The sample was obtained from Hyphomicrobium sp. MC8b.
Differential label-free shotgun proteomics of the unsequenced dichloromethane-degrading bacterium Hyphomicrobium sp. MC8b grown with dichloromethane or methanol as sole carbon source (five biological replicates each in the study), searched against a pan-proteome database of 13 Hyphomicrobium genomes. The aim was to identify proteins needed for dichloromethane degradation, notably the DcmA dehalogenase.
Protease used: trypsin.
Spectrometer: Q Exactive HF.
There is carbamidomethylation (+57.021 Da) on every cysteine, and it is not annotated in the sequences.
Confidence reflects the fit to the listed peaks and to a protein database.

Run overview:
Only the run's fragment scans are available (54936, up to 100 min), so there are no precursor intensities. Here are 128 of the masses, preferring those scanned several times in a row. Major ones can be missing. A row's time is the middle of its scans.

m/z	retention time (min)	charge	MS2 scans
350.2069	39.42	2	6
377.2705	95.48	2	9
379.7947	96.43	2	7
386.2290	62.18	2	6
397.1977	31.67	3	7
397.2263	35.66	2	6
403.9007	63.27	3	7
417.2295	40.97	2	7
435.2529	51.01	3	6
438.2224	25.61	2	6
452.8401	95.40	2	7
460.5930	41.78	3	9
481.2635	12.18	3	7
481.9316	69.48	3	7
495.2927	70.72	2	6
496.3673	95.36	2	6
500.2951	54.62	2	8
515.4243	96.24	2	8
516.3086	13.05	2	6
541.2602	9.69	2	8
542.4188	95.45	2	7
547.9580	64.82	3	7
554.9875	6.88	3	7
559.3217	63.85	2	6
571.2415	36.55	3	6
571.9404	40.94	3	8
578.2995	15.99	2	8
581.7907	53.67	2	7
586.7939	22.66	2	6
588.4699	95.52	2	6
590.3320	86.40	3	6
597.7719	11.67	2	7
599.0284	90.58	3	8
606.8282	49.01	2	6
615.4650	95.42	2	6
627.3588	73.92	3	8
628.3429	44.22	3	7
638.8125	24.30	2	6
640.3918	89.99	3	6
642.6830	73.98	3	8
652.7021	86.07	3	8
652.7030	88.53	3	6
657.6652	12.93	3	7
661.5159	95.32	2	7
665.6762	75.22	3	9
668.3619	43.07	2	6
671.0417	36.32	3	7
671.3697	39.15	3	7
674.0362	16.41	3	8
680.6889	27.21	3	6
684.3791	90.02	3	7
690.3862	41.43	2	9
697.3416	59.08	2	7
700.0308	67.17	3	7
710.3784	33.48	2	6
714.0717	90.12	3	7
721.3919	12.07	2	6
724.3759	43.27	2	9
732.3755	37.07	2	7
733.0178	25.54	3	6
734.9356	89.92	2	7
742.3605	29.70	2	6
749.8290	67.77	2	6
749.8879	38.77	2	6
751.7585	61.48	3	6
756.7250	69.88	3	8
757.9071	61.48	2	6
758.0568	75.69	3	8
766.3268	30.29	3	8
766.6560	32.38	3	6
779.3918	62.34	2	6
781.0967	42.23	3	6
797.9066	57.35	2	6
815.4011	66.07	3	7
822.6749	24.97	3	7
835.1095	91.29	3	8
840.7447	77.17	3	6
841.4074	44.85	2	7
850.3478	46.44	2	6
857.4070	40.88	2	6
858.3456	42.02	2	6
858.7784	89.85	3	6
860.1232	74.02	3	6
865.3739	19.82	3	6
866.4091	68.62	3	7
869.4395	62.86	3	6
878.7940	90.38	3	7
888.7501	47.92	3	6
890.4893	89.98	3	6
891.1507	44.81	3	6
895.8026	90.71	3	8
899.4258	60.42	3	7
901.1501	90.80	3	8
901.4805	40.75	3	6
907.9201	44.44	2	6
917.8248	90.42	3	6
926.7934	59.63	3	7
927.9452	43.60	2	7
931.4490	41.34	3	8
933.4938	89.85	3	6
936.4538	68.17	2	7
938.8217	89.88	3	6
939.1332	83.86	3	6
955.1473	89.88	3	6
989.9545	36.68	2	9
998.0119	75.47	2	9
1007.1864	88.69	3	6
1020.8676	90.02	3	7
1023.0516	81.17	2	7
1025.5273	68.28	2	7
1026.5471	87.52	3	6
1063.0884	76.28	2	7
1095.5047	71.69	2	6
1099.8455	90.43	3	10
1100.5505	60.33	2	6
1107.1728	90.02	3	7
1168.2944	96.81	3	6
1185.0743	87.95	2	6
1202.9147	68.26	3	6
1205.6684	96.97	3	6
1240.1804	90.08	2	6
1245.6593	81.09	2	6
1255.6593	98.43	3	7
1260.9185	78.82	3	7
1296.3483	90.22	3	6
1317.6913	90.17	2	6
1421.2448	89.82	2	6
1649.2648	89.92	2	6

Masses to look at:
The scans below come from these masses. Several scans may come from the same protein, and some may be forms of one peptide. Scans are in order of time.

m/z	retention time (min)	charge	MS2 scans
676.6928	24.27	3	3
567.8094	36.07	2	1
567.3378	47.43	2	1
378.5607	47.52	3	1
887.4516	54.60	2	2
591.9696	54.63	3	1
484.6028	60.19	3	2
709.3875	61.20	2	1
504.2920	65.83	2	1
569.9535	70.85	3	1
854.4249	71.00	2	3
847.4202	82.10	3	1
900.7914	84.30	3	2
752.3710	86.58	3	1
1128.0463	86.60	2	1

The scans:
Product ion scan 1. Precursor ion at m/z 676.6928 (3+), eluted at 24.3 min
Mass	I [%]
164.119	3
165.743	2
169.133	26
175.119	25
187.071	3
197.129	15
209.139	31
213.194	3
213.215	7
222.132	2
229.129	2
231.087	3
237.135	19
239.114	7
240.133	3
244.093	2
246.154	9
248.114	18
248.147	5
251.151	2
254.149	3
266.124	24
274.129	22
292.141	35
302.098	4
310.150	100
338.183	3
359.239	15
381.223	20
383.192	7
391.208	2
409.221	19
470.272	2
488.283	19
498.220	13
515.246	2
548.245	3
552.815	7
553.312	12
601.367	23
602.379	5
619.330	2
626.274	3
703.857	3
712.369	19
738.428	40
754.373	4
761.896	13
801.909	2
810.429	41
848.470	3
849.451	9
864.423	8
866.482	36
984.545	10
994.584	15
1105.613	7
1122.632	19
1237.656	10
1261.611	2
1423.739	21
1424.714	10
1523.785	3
Top candidate: ATHVPVGEDQKQHLELAR, probability 99%
From: Tryptophan--tRNA ligase (trpS, A0A1I7NTX0, Hyphomicrobium facile)
What each peak is:
169.133  internal VP-CO
175.119  y1
187.071  internal GE
197.129  internal VP
209.139  internal HV-CO
229.129  y2-NH3
237.135  internal HV
239.114  internal TH
244.093  internal DQ
246.154  y2
251.151  internal HL
254.149  internal PVG
266.124  internal QH
292.141  b3-H2O
302.098  internal GED
310.150  b3
338.183  internal THV
359.239  y3
381.223  a4
383.192  internal PVGE
391.208  b4-H2O
409.221  b4
470.272  y4-H2O
488.283  y4
498.220  internal PVGED
552.815  y9-H2O++
553.312  y9-NH3++
601.367  y5
619.330  y10++
626.274  internal PVGEDQ
703.857  y12-NH3++
712.369  y12++
738.428  y6
761.896  y13++
801.909  y14-NH3++
810.429  y14++
848.470  y7-H2O
849.451  y7-NH3
866.482  y7
994.584  y8
1105.613  y9-NH3
1122.632  y9
1237.656  y10
1423.739  y12
1523.785  b14-NH3

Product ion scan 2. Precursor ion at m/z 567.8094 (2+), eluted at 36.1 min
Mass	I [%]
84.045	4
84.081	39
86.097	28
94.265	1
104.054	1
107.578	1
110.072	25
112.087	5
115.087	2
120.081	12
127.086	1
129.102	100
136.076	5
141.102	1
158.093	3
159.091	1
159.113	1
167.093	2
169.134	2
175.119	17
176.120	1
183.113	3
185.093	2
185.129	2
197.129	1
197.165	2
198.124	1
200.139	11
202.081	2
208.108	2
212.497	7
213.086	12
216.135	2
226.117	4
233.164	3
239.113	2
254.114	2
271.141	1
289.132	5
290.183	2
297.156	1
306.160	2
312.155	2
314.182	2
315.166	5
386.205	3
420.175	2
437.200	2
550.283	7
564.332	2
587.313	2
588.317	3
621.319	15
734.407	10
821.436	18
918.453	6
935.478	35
Top candidate: SKNALALMMR, probability 80%; else KSNALALMMR, probability 15%
From: Cobaltochelatase subunit CobT (SAMN04488557_3144, A0A1I7NS18, Hyphomicrobium facile), if the peptide is right
What each peak is (top candidate):
84.081  Imm-K-NH3
86.097  Imm-L/I
104.054  Imm-M
112.087  Imm-R-NH3
158.093  y1-NH3
175.119  y1
198.124  b2-H2O
216.135  b2
289.132  y2-NH3
306.160  y2
314.182  internal KNA
420.175  y3-NH3
437.200  y3
550.283  y4
621.319  y5
734.407  y6

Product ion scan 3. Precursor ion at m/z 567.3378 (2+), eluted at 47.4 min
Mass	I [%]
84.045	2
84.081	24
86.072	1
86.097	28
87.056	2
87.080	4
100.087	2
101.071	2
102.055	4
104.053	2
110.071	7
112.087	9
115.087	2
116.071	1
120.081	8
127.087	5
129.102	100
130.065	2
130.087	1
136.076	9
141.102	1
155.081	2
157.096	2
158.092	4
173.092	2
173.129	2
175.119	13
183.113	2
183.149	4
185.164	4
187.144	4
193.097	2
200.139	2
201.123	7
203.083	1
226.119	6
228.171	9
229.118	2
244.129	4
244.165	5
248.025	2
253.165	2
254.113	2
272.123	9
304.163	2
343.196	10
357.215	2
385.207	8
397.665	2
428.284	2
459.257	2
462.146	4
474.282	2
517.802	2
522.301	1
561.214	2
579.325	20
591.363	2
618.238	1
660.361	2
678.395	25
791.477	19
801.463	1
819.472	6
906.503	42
Top candidate: VKDIVGFIRS, probability 99%
From: Tryptophan--tRNA ligase (trpS, A0A1I7NTX0, Hyphomicrobium facile)
What each peak is:
84.081  Imm-K-NH3
86.097  Imm-L/I
112.087  Imm-R-NH3
120.081  Imm-F
228.171  b2
304.163  internal VGF
343.196  b3
357.215  internal KDI
385.207  internal DIVG
474.282  internal GFIR
517.802  y9++
522.301  y4
579.325  y5
678.395  y6
791.477  y7
906.503  y8

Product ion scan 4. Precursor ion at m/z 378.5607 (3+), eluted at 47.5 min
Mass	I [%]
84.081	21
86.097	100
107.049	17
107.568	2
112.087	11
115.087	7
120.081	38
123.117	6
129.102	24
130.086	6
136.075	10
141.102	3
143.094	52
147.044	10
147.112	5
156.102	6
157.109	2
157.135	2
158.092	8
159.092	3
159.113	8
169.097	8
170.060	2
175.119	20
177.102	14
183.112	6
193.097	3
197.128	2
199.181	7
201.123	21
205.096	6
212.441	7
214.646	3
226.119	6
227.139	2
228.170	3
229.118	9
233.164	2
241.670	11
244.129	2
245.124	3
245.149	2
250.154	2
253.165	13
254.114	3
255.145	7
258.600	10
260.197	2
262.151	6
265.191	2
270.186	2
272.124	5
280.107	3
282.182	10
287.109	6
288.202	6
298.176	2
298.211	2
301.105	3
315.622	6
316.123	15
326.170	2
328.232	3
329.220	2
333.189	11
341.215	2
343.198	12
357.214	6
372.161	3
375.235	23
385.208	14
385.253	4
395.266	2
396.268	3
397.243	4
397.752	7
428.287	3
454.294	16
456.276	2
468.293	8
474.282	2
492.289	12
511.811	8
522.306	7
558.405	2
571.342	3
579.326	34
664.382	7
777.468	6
Same neutral mass as scan 3, in a different charge state and at about the same time. Shared peaks include scan 3's b2, b3, y4 and y5.
Top candidate: VKDIVGFIRS, probability 99%
From: Tryptophan--tRNA ligase (trpS, A0A1I7NTX0, Hyphomicrobium facile)
What each peak is:
84.081  Imm-K-NH3
86.097  Imm-L/I
112.087  Imm-R-NH3
120.081  Imm-F
228.170  b2
245.124  y2-NH3
262.151  y2
298.176  b6-NH3++
326.170  b3-NH3
343.198  b3
357.214  internal KDI
375.235  y3
385.208  internal DIVG
428.287  a4
456.276  b4
474.282  internal GFIR
522.306  y4
579.326  y5

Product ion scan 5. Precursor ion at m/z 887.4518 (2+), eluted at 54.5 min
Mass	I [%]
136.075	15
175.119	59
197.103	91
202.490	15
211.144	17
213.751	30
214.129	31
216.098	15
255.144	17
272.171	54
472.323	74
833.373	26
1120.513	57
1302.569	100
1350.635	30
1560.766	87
Top candidate: GRPIMVAACCADILAR, probability 90%
From: Cobaltochelatase subunit CobT (SAMN04488557_3144, A0A1I7NS18, Hyphomicrobium facile)
What each peak is:
175.119  y1
197.103  b2-NH3
211.144  internal PI
214.129  b2
472.323  y4
1120.513  y10
1302.569  b12
1350.635  y12
1560.766  y14

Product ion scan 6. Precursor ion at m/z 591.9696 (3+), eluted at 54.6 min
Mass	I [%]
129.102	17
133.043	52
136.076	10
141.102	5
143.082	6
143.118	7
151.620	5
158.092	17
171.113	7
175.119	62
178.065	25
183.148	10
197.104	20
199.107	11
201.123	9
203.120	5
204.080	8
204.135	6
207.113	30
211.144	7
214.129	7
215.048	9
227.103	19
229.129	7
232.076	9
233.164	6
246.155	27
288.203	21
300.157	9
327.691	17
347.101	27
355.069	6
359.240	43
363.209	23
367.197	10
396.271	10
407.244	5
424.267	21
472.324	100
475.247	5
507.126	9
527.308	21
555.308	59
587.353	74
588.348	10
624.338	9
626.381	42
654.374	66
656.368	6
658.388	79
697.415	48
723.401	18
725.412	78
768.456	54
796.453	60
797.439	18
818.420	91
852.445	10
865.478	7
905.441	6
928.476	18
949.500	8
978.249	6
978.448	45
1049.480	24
Same neutral mass as scan 5, in a different charge state and at about the same time. Recurring here: that scan's b2, y1 and y4.
Top candidate: GRPIMVAACCADILAR, probability 99%
From: Cobaltochelatase subunit CobT (SAMN04488557_3144, A0A1I7NS18, Hyphomicrobium facile)
What each peak is:
133.043  Imm-C(cam)
143.082  internal AA
143.118  internal VA-CO
158.092  y1-NH3
171.113  internal VA
175.119  y1
183.148  internal PI-CO
197.104  b2-NH3
204.080  internal AC-CO
211.144  internal PI
214.129  b2
229.129  y2-NH3
232.076  internal AC
246.155  y2
300.157  internal ADI
327.691  b6++
347.101  internal CAD
359.240  y3
363.209  b7++
396.271  a4
407.244  b4-NH3
424.267  b4
472.324  y4
527.308  a5
555.308  b5
587.353  y5
626.381  a6
654.374  b6
658.388  y6
697.415  a7
725.412  b7
768.456  a8
796.453  b8
818.420  y7
978.448  y8
1049.480  y9

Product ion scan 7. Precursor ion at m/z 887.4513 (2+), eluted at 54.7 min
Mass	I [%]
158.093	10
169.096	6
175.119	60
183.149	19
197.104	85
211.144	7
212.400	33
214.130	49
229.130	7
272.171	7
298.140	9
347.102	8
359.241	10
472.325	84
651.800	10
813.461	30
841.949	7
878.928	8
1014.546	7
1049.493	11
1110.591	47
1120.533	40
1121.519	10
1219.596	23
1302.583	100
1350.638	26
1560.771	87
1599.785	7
Same precursor as scan 5 and at about the same time. Recurring here: scan 5's b2, b12, y1, y4, y10, y12 and y14.
Top candidate: GRPIMVAACCADILAR, probability 99%
From: Cobaltochelatase subunit CobT (SAMN04488557_3144, A0A1I7NS18, Hyphomicrobium facile)
What each peak is:
158.093  y1-NH3
175.119  y1
183.149  internal PI-CO
197.104  b2-NH3
211.144  internal PI
214.130  b2
229.130  y2-NH3
347.102  internal CAD
359.241  y3
472.325  y4
651.800  b12++
1049.493  y9
1120.533  y10
1219.596  y11
1302.583  b12
1350.638  y12
1560.771  y14
1599.785  b15

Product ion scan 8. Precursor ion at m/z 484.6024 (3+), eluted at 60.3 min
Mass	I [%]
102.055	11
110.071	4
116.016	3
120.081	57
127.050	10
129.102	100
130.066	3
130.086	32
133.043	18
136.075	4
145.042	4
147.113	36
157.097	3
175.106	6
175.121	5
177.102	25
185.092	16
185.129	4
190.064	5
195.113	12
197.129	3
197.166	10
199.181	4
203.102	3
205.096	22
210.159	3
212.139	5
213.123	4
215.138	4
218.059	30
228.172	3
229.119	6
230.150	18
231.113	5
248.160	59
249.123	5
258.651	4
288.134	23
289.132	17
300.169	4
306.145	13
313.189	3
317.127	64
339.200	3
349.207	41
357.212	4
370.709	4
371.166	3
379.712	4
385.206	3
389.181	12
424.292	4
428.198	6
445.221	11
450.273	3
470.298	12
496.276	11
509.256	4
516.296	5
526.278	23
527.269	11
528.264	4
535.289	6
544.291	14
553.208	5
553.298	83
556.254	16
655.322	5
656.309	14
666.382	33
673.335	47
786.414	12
Top candidate: CGVKVEILGFTTK, probability 99%
From: Cobaltochelatase subunit CobT (SAMN04488557_3144, A0A1I7NS18, Hyphomicrobium facile)
What each peak is:
102.055  Imm-E
120.081  Imm-F
129.102  y1-H2O
130.086  y1-NH3
133.043  a1
147.113  y1
157.097  internal GV
175.106  y3++
177.102  internal GF-CO
185.092  internal TT-H2O
190.064  a2
203.102  internal TT
205.096  internal GF
218.059  b2
228.172  internal VK
229.119  internal VE
230.150  y2-H2O
231.113  internal FT-H2O
248.160  y2
249.123  internal FT
288.134  internal GFT-H2O
289.132  a3
306.145  internal GFT
317.127  b3
339.200  internal KVE-H2O
349.207  y3
357.212  internal KVE
428.198  b4-NH3
445.221  b4
470.298  internal KVEI
496.276  y4
516.296  a5
526.278  b5-H2O
527.269  b5-NH3
535.289  y5-H2O
544.291  b5
553.298  y5
655.322  b6-H2O
656.309  b6-NH3
666.382  y6
673.335  b6
786.414  b7

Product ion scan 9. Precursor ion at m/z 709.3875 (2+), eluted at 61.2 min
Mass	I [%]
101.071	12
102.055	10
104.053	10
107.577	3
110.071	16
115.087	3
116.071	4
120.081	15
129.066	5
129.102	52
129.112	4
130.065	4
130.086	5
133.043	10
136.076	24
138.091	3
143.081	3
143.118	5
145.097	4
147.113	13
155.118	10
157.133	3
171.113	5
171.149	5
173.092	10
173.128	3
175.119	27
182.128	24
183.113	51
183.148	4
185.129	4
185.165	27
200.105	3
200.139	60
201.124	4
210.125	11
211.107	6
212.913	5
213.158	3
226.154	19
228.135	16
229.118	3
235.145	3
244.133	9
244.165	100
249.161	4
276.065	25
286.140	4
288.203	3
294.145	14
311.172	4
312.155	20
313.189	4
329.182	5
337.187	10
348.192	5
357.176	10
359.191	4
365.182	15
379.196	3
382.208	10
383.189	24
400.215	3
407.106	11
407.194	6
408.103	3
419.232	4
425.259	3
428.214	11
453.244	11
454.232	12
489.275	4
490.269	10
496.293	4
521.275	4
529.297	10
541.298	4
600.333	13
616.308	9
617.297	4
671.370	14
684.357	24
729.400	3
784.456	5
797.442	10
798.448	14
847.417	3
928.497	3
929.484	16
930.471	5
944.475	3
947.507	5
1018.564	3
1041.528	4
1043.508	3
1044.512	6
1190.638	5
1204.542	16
Top candidate: QVTAAYIAAGLDPK, probability 99%
From: Tryptophan--tRNA ligase (trpS, A0A1I7NTX0, Hyphomicrobium facile)
What each peak is:
101.071  a1
115.087  internal AA-CO
129.066  internal AG
129.102  y1-H2O
130.086  y1-NH3
136.076  Imm-Y
143.081  internal AA
143.118  internal GL-CO
145.097  internal TA-CO
147.113  y1
157.133  internal IA-CO
171.113  internal GL
173.092  internal TA
173.128  internal VT-CO
183.113  internal VT-H2O
185.129  internal IA
200.139  a2
201.124  internal VT
210.125  b2-H2O
211.107  b2-NH3
226.154  y2-H2O
228.135  b2
229.118  internal LD
244.165  y2
286.140  internal GLD
311.172  b3-H2O
312.155  b3-NH3
313.189  internal IAAG
329.182  b3
348.192  internal AYI
357.176  internal AGLD
359.191  y3
382.208  b4-H2O
383.189  b4-NH3
400.215  b4
407.194  internal TAAY
453.244  b5-H2O
454.232  b5-NH3
529.297  y5
600.333  y6
616.308  b6-H2O
617.297  b6-NH3
671.370  y7
729.400  b7-H2O
784.456  y8
928.497  b10-H2O
929.484  b10-NH3
947.507  y9
1018.564  y10
1190.638  y12
Probably co-isolated: LVCDMLGMAHIR (2+, m/z 708.35): y1 175.119, b2 213.158, y2 288.203, y3 425.259, y6 684.357, y7 797.442, y9 1043.508

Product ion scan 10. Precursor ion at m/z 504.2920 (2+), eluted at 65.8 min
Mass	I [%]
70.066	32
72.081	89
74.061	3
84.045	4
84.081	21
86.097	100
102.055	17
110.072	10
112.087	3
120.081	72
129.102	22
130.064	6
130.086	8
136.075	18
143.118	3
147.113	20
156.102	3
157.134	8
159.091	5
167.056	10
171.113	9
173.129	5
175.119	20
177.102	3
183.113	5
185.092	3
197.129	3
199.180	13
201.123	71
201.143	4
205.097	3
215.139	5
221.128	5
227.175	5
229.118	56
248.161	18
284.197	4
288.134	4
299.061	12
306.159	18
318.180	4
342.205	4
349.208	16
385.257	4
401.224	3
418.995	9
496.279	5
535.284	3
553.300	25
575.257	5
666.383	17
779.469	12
Against scan 8, this peptide measures about 444.22 Da lighter. Recurring here: that scan's y1, y2, y3, y4, y5 and y6. Shifted by that mass: that scan's b6 to 229.118 (b2 here), b7 to 342.205 (b3 here).
Top candidate: VEILGFTTK, probability 99%
From: Cobaltochelatase subunit CobT (SAMN04488557_3144, A0A1I7NS18, Hyphomicrobium facile)
What each peak is:
72.081  Imm-V
74.061  Imm-T
84.045  Imm-E-H2O
84.081  Imm-K-NH3
86.097  Imm-L/I
102.055  Imm-E
120.081  Imm-F
129.102  y1-H2O
130.086  y1-NH3
143.118  internal LG-CO
147.113  y1
171.113  internal LG
177.102  internal GF-CO
199.180  internal IL-CO
201.123  a2
205.097  internal GF
227.175  internal IL
229.118  b2
248.161  y2
284.197  internal ILG
318.180  internal LGF
342.205  b3
349.208  y3
496.279  y4
535.284  y5-H2O
553.300  y5
666.383  y6
779.469  y7

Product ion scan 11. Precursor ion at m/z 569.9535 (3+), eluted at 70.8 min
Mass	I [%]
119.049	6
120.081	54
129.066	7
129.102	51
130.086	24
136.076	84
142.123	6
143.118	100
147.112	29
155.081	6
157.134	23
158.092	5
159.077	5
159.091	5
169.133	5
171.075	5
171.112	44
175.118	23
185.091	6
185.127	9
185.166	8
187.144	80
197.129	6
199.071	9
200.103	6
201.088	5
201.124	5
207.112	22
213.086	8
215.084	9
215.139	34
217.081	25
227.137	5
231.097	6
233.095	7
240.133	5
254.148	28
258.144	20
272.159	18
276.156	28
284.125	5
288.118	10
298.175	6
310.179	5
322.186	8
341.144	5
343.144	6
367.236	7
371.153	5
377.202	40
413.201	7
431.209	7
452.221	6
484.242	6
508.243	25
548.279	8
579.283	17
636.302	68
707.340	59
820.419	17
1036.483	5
Top candidate: AVTITDASELAGAMTEK, probability 99%
From: Cobaltochelatase subunit CobT (SAMN04488557_3144, A0A1I7NS18, Hyphomicrobium facile)
What each peak is:
129.066  internal AG
129.102  y1-H2O
130.086  y1-NH3
143.118  a2
147.112  y1
157.134  internal LA-CO
159.077  internal AS
171.112  b2
185.127  internal LA
187.144  internal TI-CO
197.129  internal TI-H2O
199.071  internal TD-H2O
200.103  internal AGA
201.124  internal VT
213.086  internal TE-H2O
215.084  internal MT-H2O
215.139  internal TI
217.081  internal TD
231.097  internal TE
233.095  internal MT
254.148  b3-H2O
258.144  y2-H2O
272.159  b3
276.156  y2
288.118  internal TDA
367.236  b4-H2O
377.202  y3
508.243  y4
579.283  y5
636.302  y6
707.340  y7
820.419  y8
1036.483  y10

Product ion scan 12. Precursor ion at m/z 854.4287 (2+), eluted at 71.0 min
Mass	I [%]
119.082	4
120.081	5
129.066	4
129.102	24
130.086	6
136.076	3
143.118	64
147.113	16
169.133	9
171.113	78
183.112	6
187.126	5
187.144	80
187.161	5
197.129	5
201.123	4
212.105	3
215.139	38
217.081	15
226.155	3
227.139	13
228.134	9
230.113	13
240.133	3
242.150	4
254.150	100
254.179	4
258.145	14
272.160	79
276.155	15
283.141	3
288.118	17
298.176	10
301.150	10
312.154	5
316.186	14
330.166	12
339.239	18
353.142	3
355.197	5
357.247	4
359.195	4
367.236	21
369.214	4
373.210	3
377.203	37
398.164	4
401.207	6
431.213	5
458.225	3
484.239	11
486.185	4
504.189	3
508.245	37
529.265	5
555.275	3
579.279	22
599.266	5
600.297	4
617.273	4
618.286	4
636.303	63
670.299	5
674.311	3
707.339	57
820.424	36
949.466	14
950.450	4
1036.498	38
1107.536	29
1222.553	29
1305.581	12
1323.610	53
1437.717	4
The same neutral mass as scan 11, in a different charge state and at about the same time. The peaks in common include that scan's y2, y3, y4, y5, y6, y7, y8 and y10.
Top candidate: AVTITDASELAGAMTEK, probability 99%
From: Cobaltochelatase subunit CobT (SAMN04488557_3144, A0A1I7NS18, Hyphomicrobium facile)
What each peak is:
129.066  internal AG
129.102  y1-H2O
130.086  y1-NH3
143.118  a2
147.113  y1
171.113  b2
183.112  internal VT-H2O
187.144  internal TI-CO
197.129  internal TI-H2O
201.123  internal VT
215.139  internal TI
217.081  internal TD
242.150  internal LAG
254.150  b3-H2O
258.145  y2-H2O
272.160  b3
276.155  y2
288.118  internal TDA
298.176  internal TIT-H2O
312.154  internal ITD-H2O
316.186  internal TIT
330.166  internal ITD
359.195  y3-H2O
367.236  b4-H2O
377.203  y3
431.213  internal TITD
508.245  y4
579.279  y5
618.286  y6-H2O
636.303  y6
707.339  y7
820.424  y8
949.466  y9
1036.498  y10
1107.536  y11
1222.553  y12
1323.610  y13

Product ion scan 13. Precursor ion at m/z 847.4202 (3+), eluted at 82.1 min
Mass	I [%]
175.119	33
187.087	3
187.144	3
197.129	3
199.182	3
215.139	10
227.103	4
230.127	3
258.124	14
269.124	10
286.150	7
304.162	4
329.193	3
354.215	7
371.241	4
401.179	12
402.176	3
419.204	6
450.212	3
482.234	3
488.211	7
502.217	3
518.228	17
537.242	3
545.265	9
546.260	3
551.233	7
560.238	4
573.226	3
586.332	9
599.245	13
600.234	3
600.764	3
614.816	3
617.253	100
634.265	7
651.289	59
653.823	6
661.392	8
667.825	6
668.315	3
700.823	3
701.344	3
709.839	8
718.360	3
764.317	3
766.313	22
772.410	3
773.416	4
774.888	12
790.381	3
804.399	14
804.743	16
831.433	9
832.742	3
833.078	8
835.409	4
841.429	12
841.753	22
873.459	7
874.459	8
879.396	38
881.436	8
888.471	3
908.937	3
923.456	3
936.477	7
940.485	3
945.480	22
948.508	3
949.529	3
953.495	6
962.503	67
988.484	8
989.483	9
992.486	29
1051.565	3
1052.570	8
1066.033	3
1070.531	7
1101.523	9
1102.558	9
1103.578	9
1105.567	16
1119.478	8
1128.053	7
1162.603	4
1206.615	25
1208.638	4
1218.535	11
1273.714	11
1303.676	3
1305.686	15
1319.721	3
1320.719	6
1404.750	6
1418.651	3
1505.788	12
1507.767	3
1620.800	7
Top candidate: ERDTDFRDTVVTLLLDNSGSMR, probability 99%
From: Cobaltochelatase subunit CobT (SAMN04488557_3144, A0A1I7NS18, Hyphomicrobium facile)
What each peak is:
175.119  y1
187.144  internal TL-CO
197.129  internal TL-H2O
215.139  internal TL
269.124  y5++
286.150  b2
401.179  b3
419.204  internal DFR
450.212  y4
488.211  internal RDTD
502.217  b4
518.228  b8++
537.242  y5
560.238  b9-NH3++
599.245  b5-H2O
600.234  b5-NH3
617.253  b5
634.265  y6-NH3
651.289  y6
667.825  b11++
709.839  b12-NH3++
764.317  b6
766.313  y7
774.888  b13++
804.399  y21+++
831.433  b14++
841.429  p-H2O+++
841.753  p-NH3+++
879.396  y8
936.477  b16-H2O++
945.480  b16++
953.495  y17-H2O++
962.503  y17++
992.486  y9
1066.033  b19-NH3++
1070.531  y19++
1105.567  y10
1119.478  b9-NH3
1128.053  y20++
1206.615  y11
1218.535  b10-NH3
1305.686  y12
1404.750  y13
1418.651  b12-NH3
1505.788  y14
1620.800  y15

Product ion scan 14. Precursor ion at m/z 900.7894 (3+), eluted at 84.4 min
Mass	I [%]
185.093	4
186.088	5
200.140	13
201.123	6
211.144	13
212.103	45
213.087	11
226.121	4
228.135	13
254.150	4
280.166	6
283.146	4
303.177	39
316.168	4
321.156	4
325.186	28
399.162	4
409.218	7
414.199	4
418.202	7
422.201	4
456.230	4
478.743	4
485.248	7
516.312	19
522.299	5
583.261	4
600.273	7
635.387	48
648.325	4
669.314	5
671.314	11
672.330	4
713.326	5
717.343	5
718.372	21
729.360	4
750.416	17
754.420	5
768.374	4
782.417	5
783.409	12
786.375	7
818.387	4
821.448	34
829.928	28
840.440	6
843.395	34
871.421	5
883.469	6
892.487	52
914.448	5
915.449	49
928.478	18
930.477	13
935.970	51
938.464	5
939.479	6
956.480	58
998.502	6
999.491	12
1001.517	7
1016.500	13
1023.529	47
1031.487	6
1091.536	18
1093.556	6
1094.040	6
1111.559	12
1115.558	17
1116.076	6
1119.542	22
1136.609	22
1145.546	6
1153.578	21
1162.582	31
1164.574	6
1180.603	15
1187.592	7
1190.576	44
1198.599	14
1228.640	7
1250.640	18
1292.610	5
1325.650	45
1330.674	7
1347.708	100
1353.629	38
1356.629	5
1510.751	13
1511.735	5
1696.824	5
Top candidate: DREQASVGLYAYPNLMAADILAYR, probability 99%
From: Tryptophan--tRNA ligase (trpS, A0A1I7NTX0, Hyphomicrobium facile)
What each peak is:
200.140  internal NL-CO
212.103  internal PN
228.135  internal NL
316.168  internal LMA
321.156  y2-NH3
325.186  internal PNL
409.218  y3
422.201  b8++
456.230  internal PNLM
478.743  b9++
485.248  internal REQA
522.299  y4
600.273  b5
635.387  y5
717.343  b13-NH3++
750.416  y6
786.375  b7
821.448  y7
843.395  b8
892.487  y8
928.478  a9
938.464  b9-H2O
956.480  b9
1023.529  y9
1119.542  b10
1136.609  y10
1162.582  a11
1190.576  b11
1325.650  a12
1330.674  y12-NH3
1347.708  y12
1353.629  b12

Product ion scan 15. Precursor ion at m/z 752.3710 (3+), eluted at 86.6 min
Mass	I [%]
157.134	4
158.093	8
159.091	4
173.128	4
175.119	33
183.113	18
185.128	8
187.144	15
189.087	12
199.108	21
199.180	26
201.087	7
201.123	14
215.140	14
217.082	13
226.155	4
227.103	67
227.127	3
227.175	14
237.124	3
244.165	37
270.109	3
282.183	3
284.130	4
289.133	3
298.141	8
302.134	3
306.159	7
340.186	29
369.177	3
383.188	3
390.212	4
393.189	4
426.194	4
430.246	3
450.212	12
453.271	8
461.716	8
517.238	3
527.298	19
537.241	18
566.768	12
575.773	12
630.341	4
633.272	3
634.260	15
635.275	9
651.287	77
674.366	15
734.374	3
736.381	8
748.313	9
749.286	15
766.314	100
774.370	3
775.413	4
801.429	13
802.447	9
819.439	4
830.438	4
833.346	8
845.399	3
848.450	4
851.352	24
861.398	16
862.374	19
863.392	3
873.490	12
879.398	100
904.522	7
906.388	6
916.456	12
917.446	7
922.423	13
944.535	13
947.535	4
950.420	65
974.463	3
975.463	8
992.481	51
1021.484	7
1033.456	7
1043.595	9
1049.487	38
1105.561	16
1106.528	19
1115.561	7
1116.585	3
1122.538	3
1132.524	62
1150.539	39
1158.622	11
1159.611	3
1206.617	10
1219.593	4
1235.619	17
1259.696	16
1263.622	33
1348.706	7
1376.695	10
Against scan 13, this peptide measures about 285.15 Da lighter. Recurring here: scan 13's y4, y5, y6, y7, y8, y9, y10 and y11.
Top candidate: DTDFRDTVVTLLLDNSGSMR, probability 99%
From: Cobaltochelatase subunit CobT (SAMN04488557_3144, A0A1I7NS18, Hyphomicrobium facile)
What each peak is:
158.093  y1-NH3
173.128  internal TV-CO
175.119  y1
183.113  internal TV-H2O
187.144  internal TL-CO
189.087  a2
199.180  internal LL-CO
201.123  internal TV
215.140  internal TL
217.082  b2
227.175  internal LL
289.133  y2-NH3
306.159  y2
393.189  y3
450.212  y4
537.241  y5
566.768  b10-H2O++
575.773  b10++
633.272  y6-H2O
634.260  y6-NH3
635.275  b5
651.287  y6
749.286  y7-NH3
766.314  y7
833.346  b7-H2O
851.352  b7
862.374  y8-NH3
879.398  y8
922.423  a8
950.420  b8
974.463  y9-H2O
992.481  y9
1049.487  b9
1105.561  y10
1122.538  a10
1132.524  b10-H2O
1150.539  b10
1206.617  y11
1235.619  a11
1263.622  b11
1348.706  a12
1376.695  b12

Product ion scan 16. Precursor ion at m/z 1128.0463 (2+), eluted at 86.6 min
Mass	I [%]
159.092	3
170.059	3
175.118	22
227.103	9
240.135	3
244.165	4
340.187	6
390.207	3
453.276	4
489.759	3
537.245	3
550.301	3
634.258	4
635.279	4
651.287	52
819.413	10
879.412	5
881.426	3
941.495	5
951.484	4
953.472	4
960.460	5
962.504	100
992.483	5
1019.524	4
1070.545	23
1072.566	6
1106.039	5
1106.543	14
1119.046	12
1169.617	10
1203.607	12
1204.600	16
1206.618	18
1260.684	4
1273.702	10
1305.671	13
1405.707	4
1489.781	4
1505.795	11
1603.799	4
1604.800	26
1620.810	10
Same neutral mass as scan 15, at another charge and at about the same time. Recurring here: that scan's b5, y1, y5, y6, y8, y9 and y11.
Top candidate: DTDFRDTVVTLLLDNSGSMR, probability 90%
From: Cobaltochelatase subunit CobT (SAMN04488557_3144, A0A1I7NS18, Hyphomicrobium facile)
What each peak is:
175.118  y1
537.245  y5
634.258  y6-NH3
635.279  b5
651.287  y6
879.412  y8
962.504  y17++
992.483  y9
1070.545  y19++
1119.046  p-H2O++
1206.618  y11
1305.671  y12
1489.781  b13
1505.795  y14
1603.799  y15-NH3
1604.800  b14
1620.810  y15

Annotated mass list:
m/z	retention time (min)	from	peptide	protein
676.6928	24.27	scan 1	ATHVPVGEDQKQHLELAR	trpS
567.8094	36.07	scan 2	SKNALALMMR (uncertain)	Cobaltochelatase subunit CobT (A0A1I7NS18), if the peptide is right
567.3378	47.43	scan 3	VKDIVGFIRS	trpS
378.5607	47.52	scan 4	VKDIVGFIRS	trpS
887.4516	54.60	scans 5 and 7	GRPIMVAACCADILAR	Cobaltochelatase subunit CobT (A0A1I7NS18)
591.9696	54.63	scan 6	GRPIMVAACCADILAR	Cobaltochelatase subunit CobT (A0A1I7NS18)
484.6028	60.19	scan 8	CGVKVEILGFTTK	Cobaltochelatase subunit CobT (A0A1I7NS18)
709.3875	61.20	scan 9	QVTAAYIAAGLDPK	trpS
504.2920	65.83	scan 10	VEILGFTTK	Cobaltochelatase subunit CobT (A0A1I7NS18)
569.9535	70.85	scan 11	AVTITDASELAGAMTEK	Cobaltochelatase subunit CobT (A0A1I7NS18)
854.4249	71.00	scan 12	AVTITDASELAGAMTEK	Cobaltochelatase subunit CobT (A0A1I7NS18)
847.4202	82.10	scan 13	ERDTDFRDTVVTLLLDNSGSMR	Cobaltochelatase subunit CobT (A0A1I7NS18)
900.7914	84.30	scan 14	DREQASVGLYAYPNLMAADILAYR	trpS
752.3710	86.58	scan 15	DTDFRDTVVTLLLDNSGSMR	Cobaltochelatase subunit CobT (A0A1I7NS18)
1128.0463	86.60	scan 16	DTDFRDTVVTLLLDNSGSMR	Cobaltochelatase subunit CobT (A0A1I7NS18)

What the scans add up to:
- Scans 1, 3, 4, 9 and 14: 4 peptides of Tryptophan--tRNA ligase (trpS, A0A1I7NTX0, Hyphomicrobium facile). These scans cover residues 63-76, 118-159 and 336-345 of its 345 residues.
- Scans 5, 6, 7, 8, 10, 11, 12, 13, 15 and 16: 6 peptides of Cobaltochelatase subunit CobT (SAMN04488557_3144, A0A1I7NS18, Hyphomicrobium facile). These scans cover residues 399-436, 441-453 and 590-606 of its 631 residues. Scan 2 may belong here too.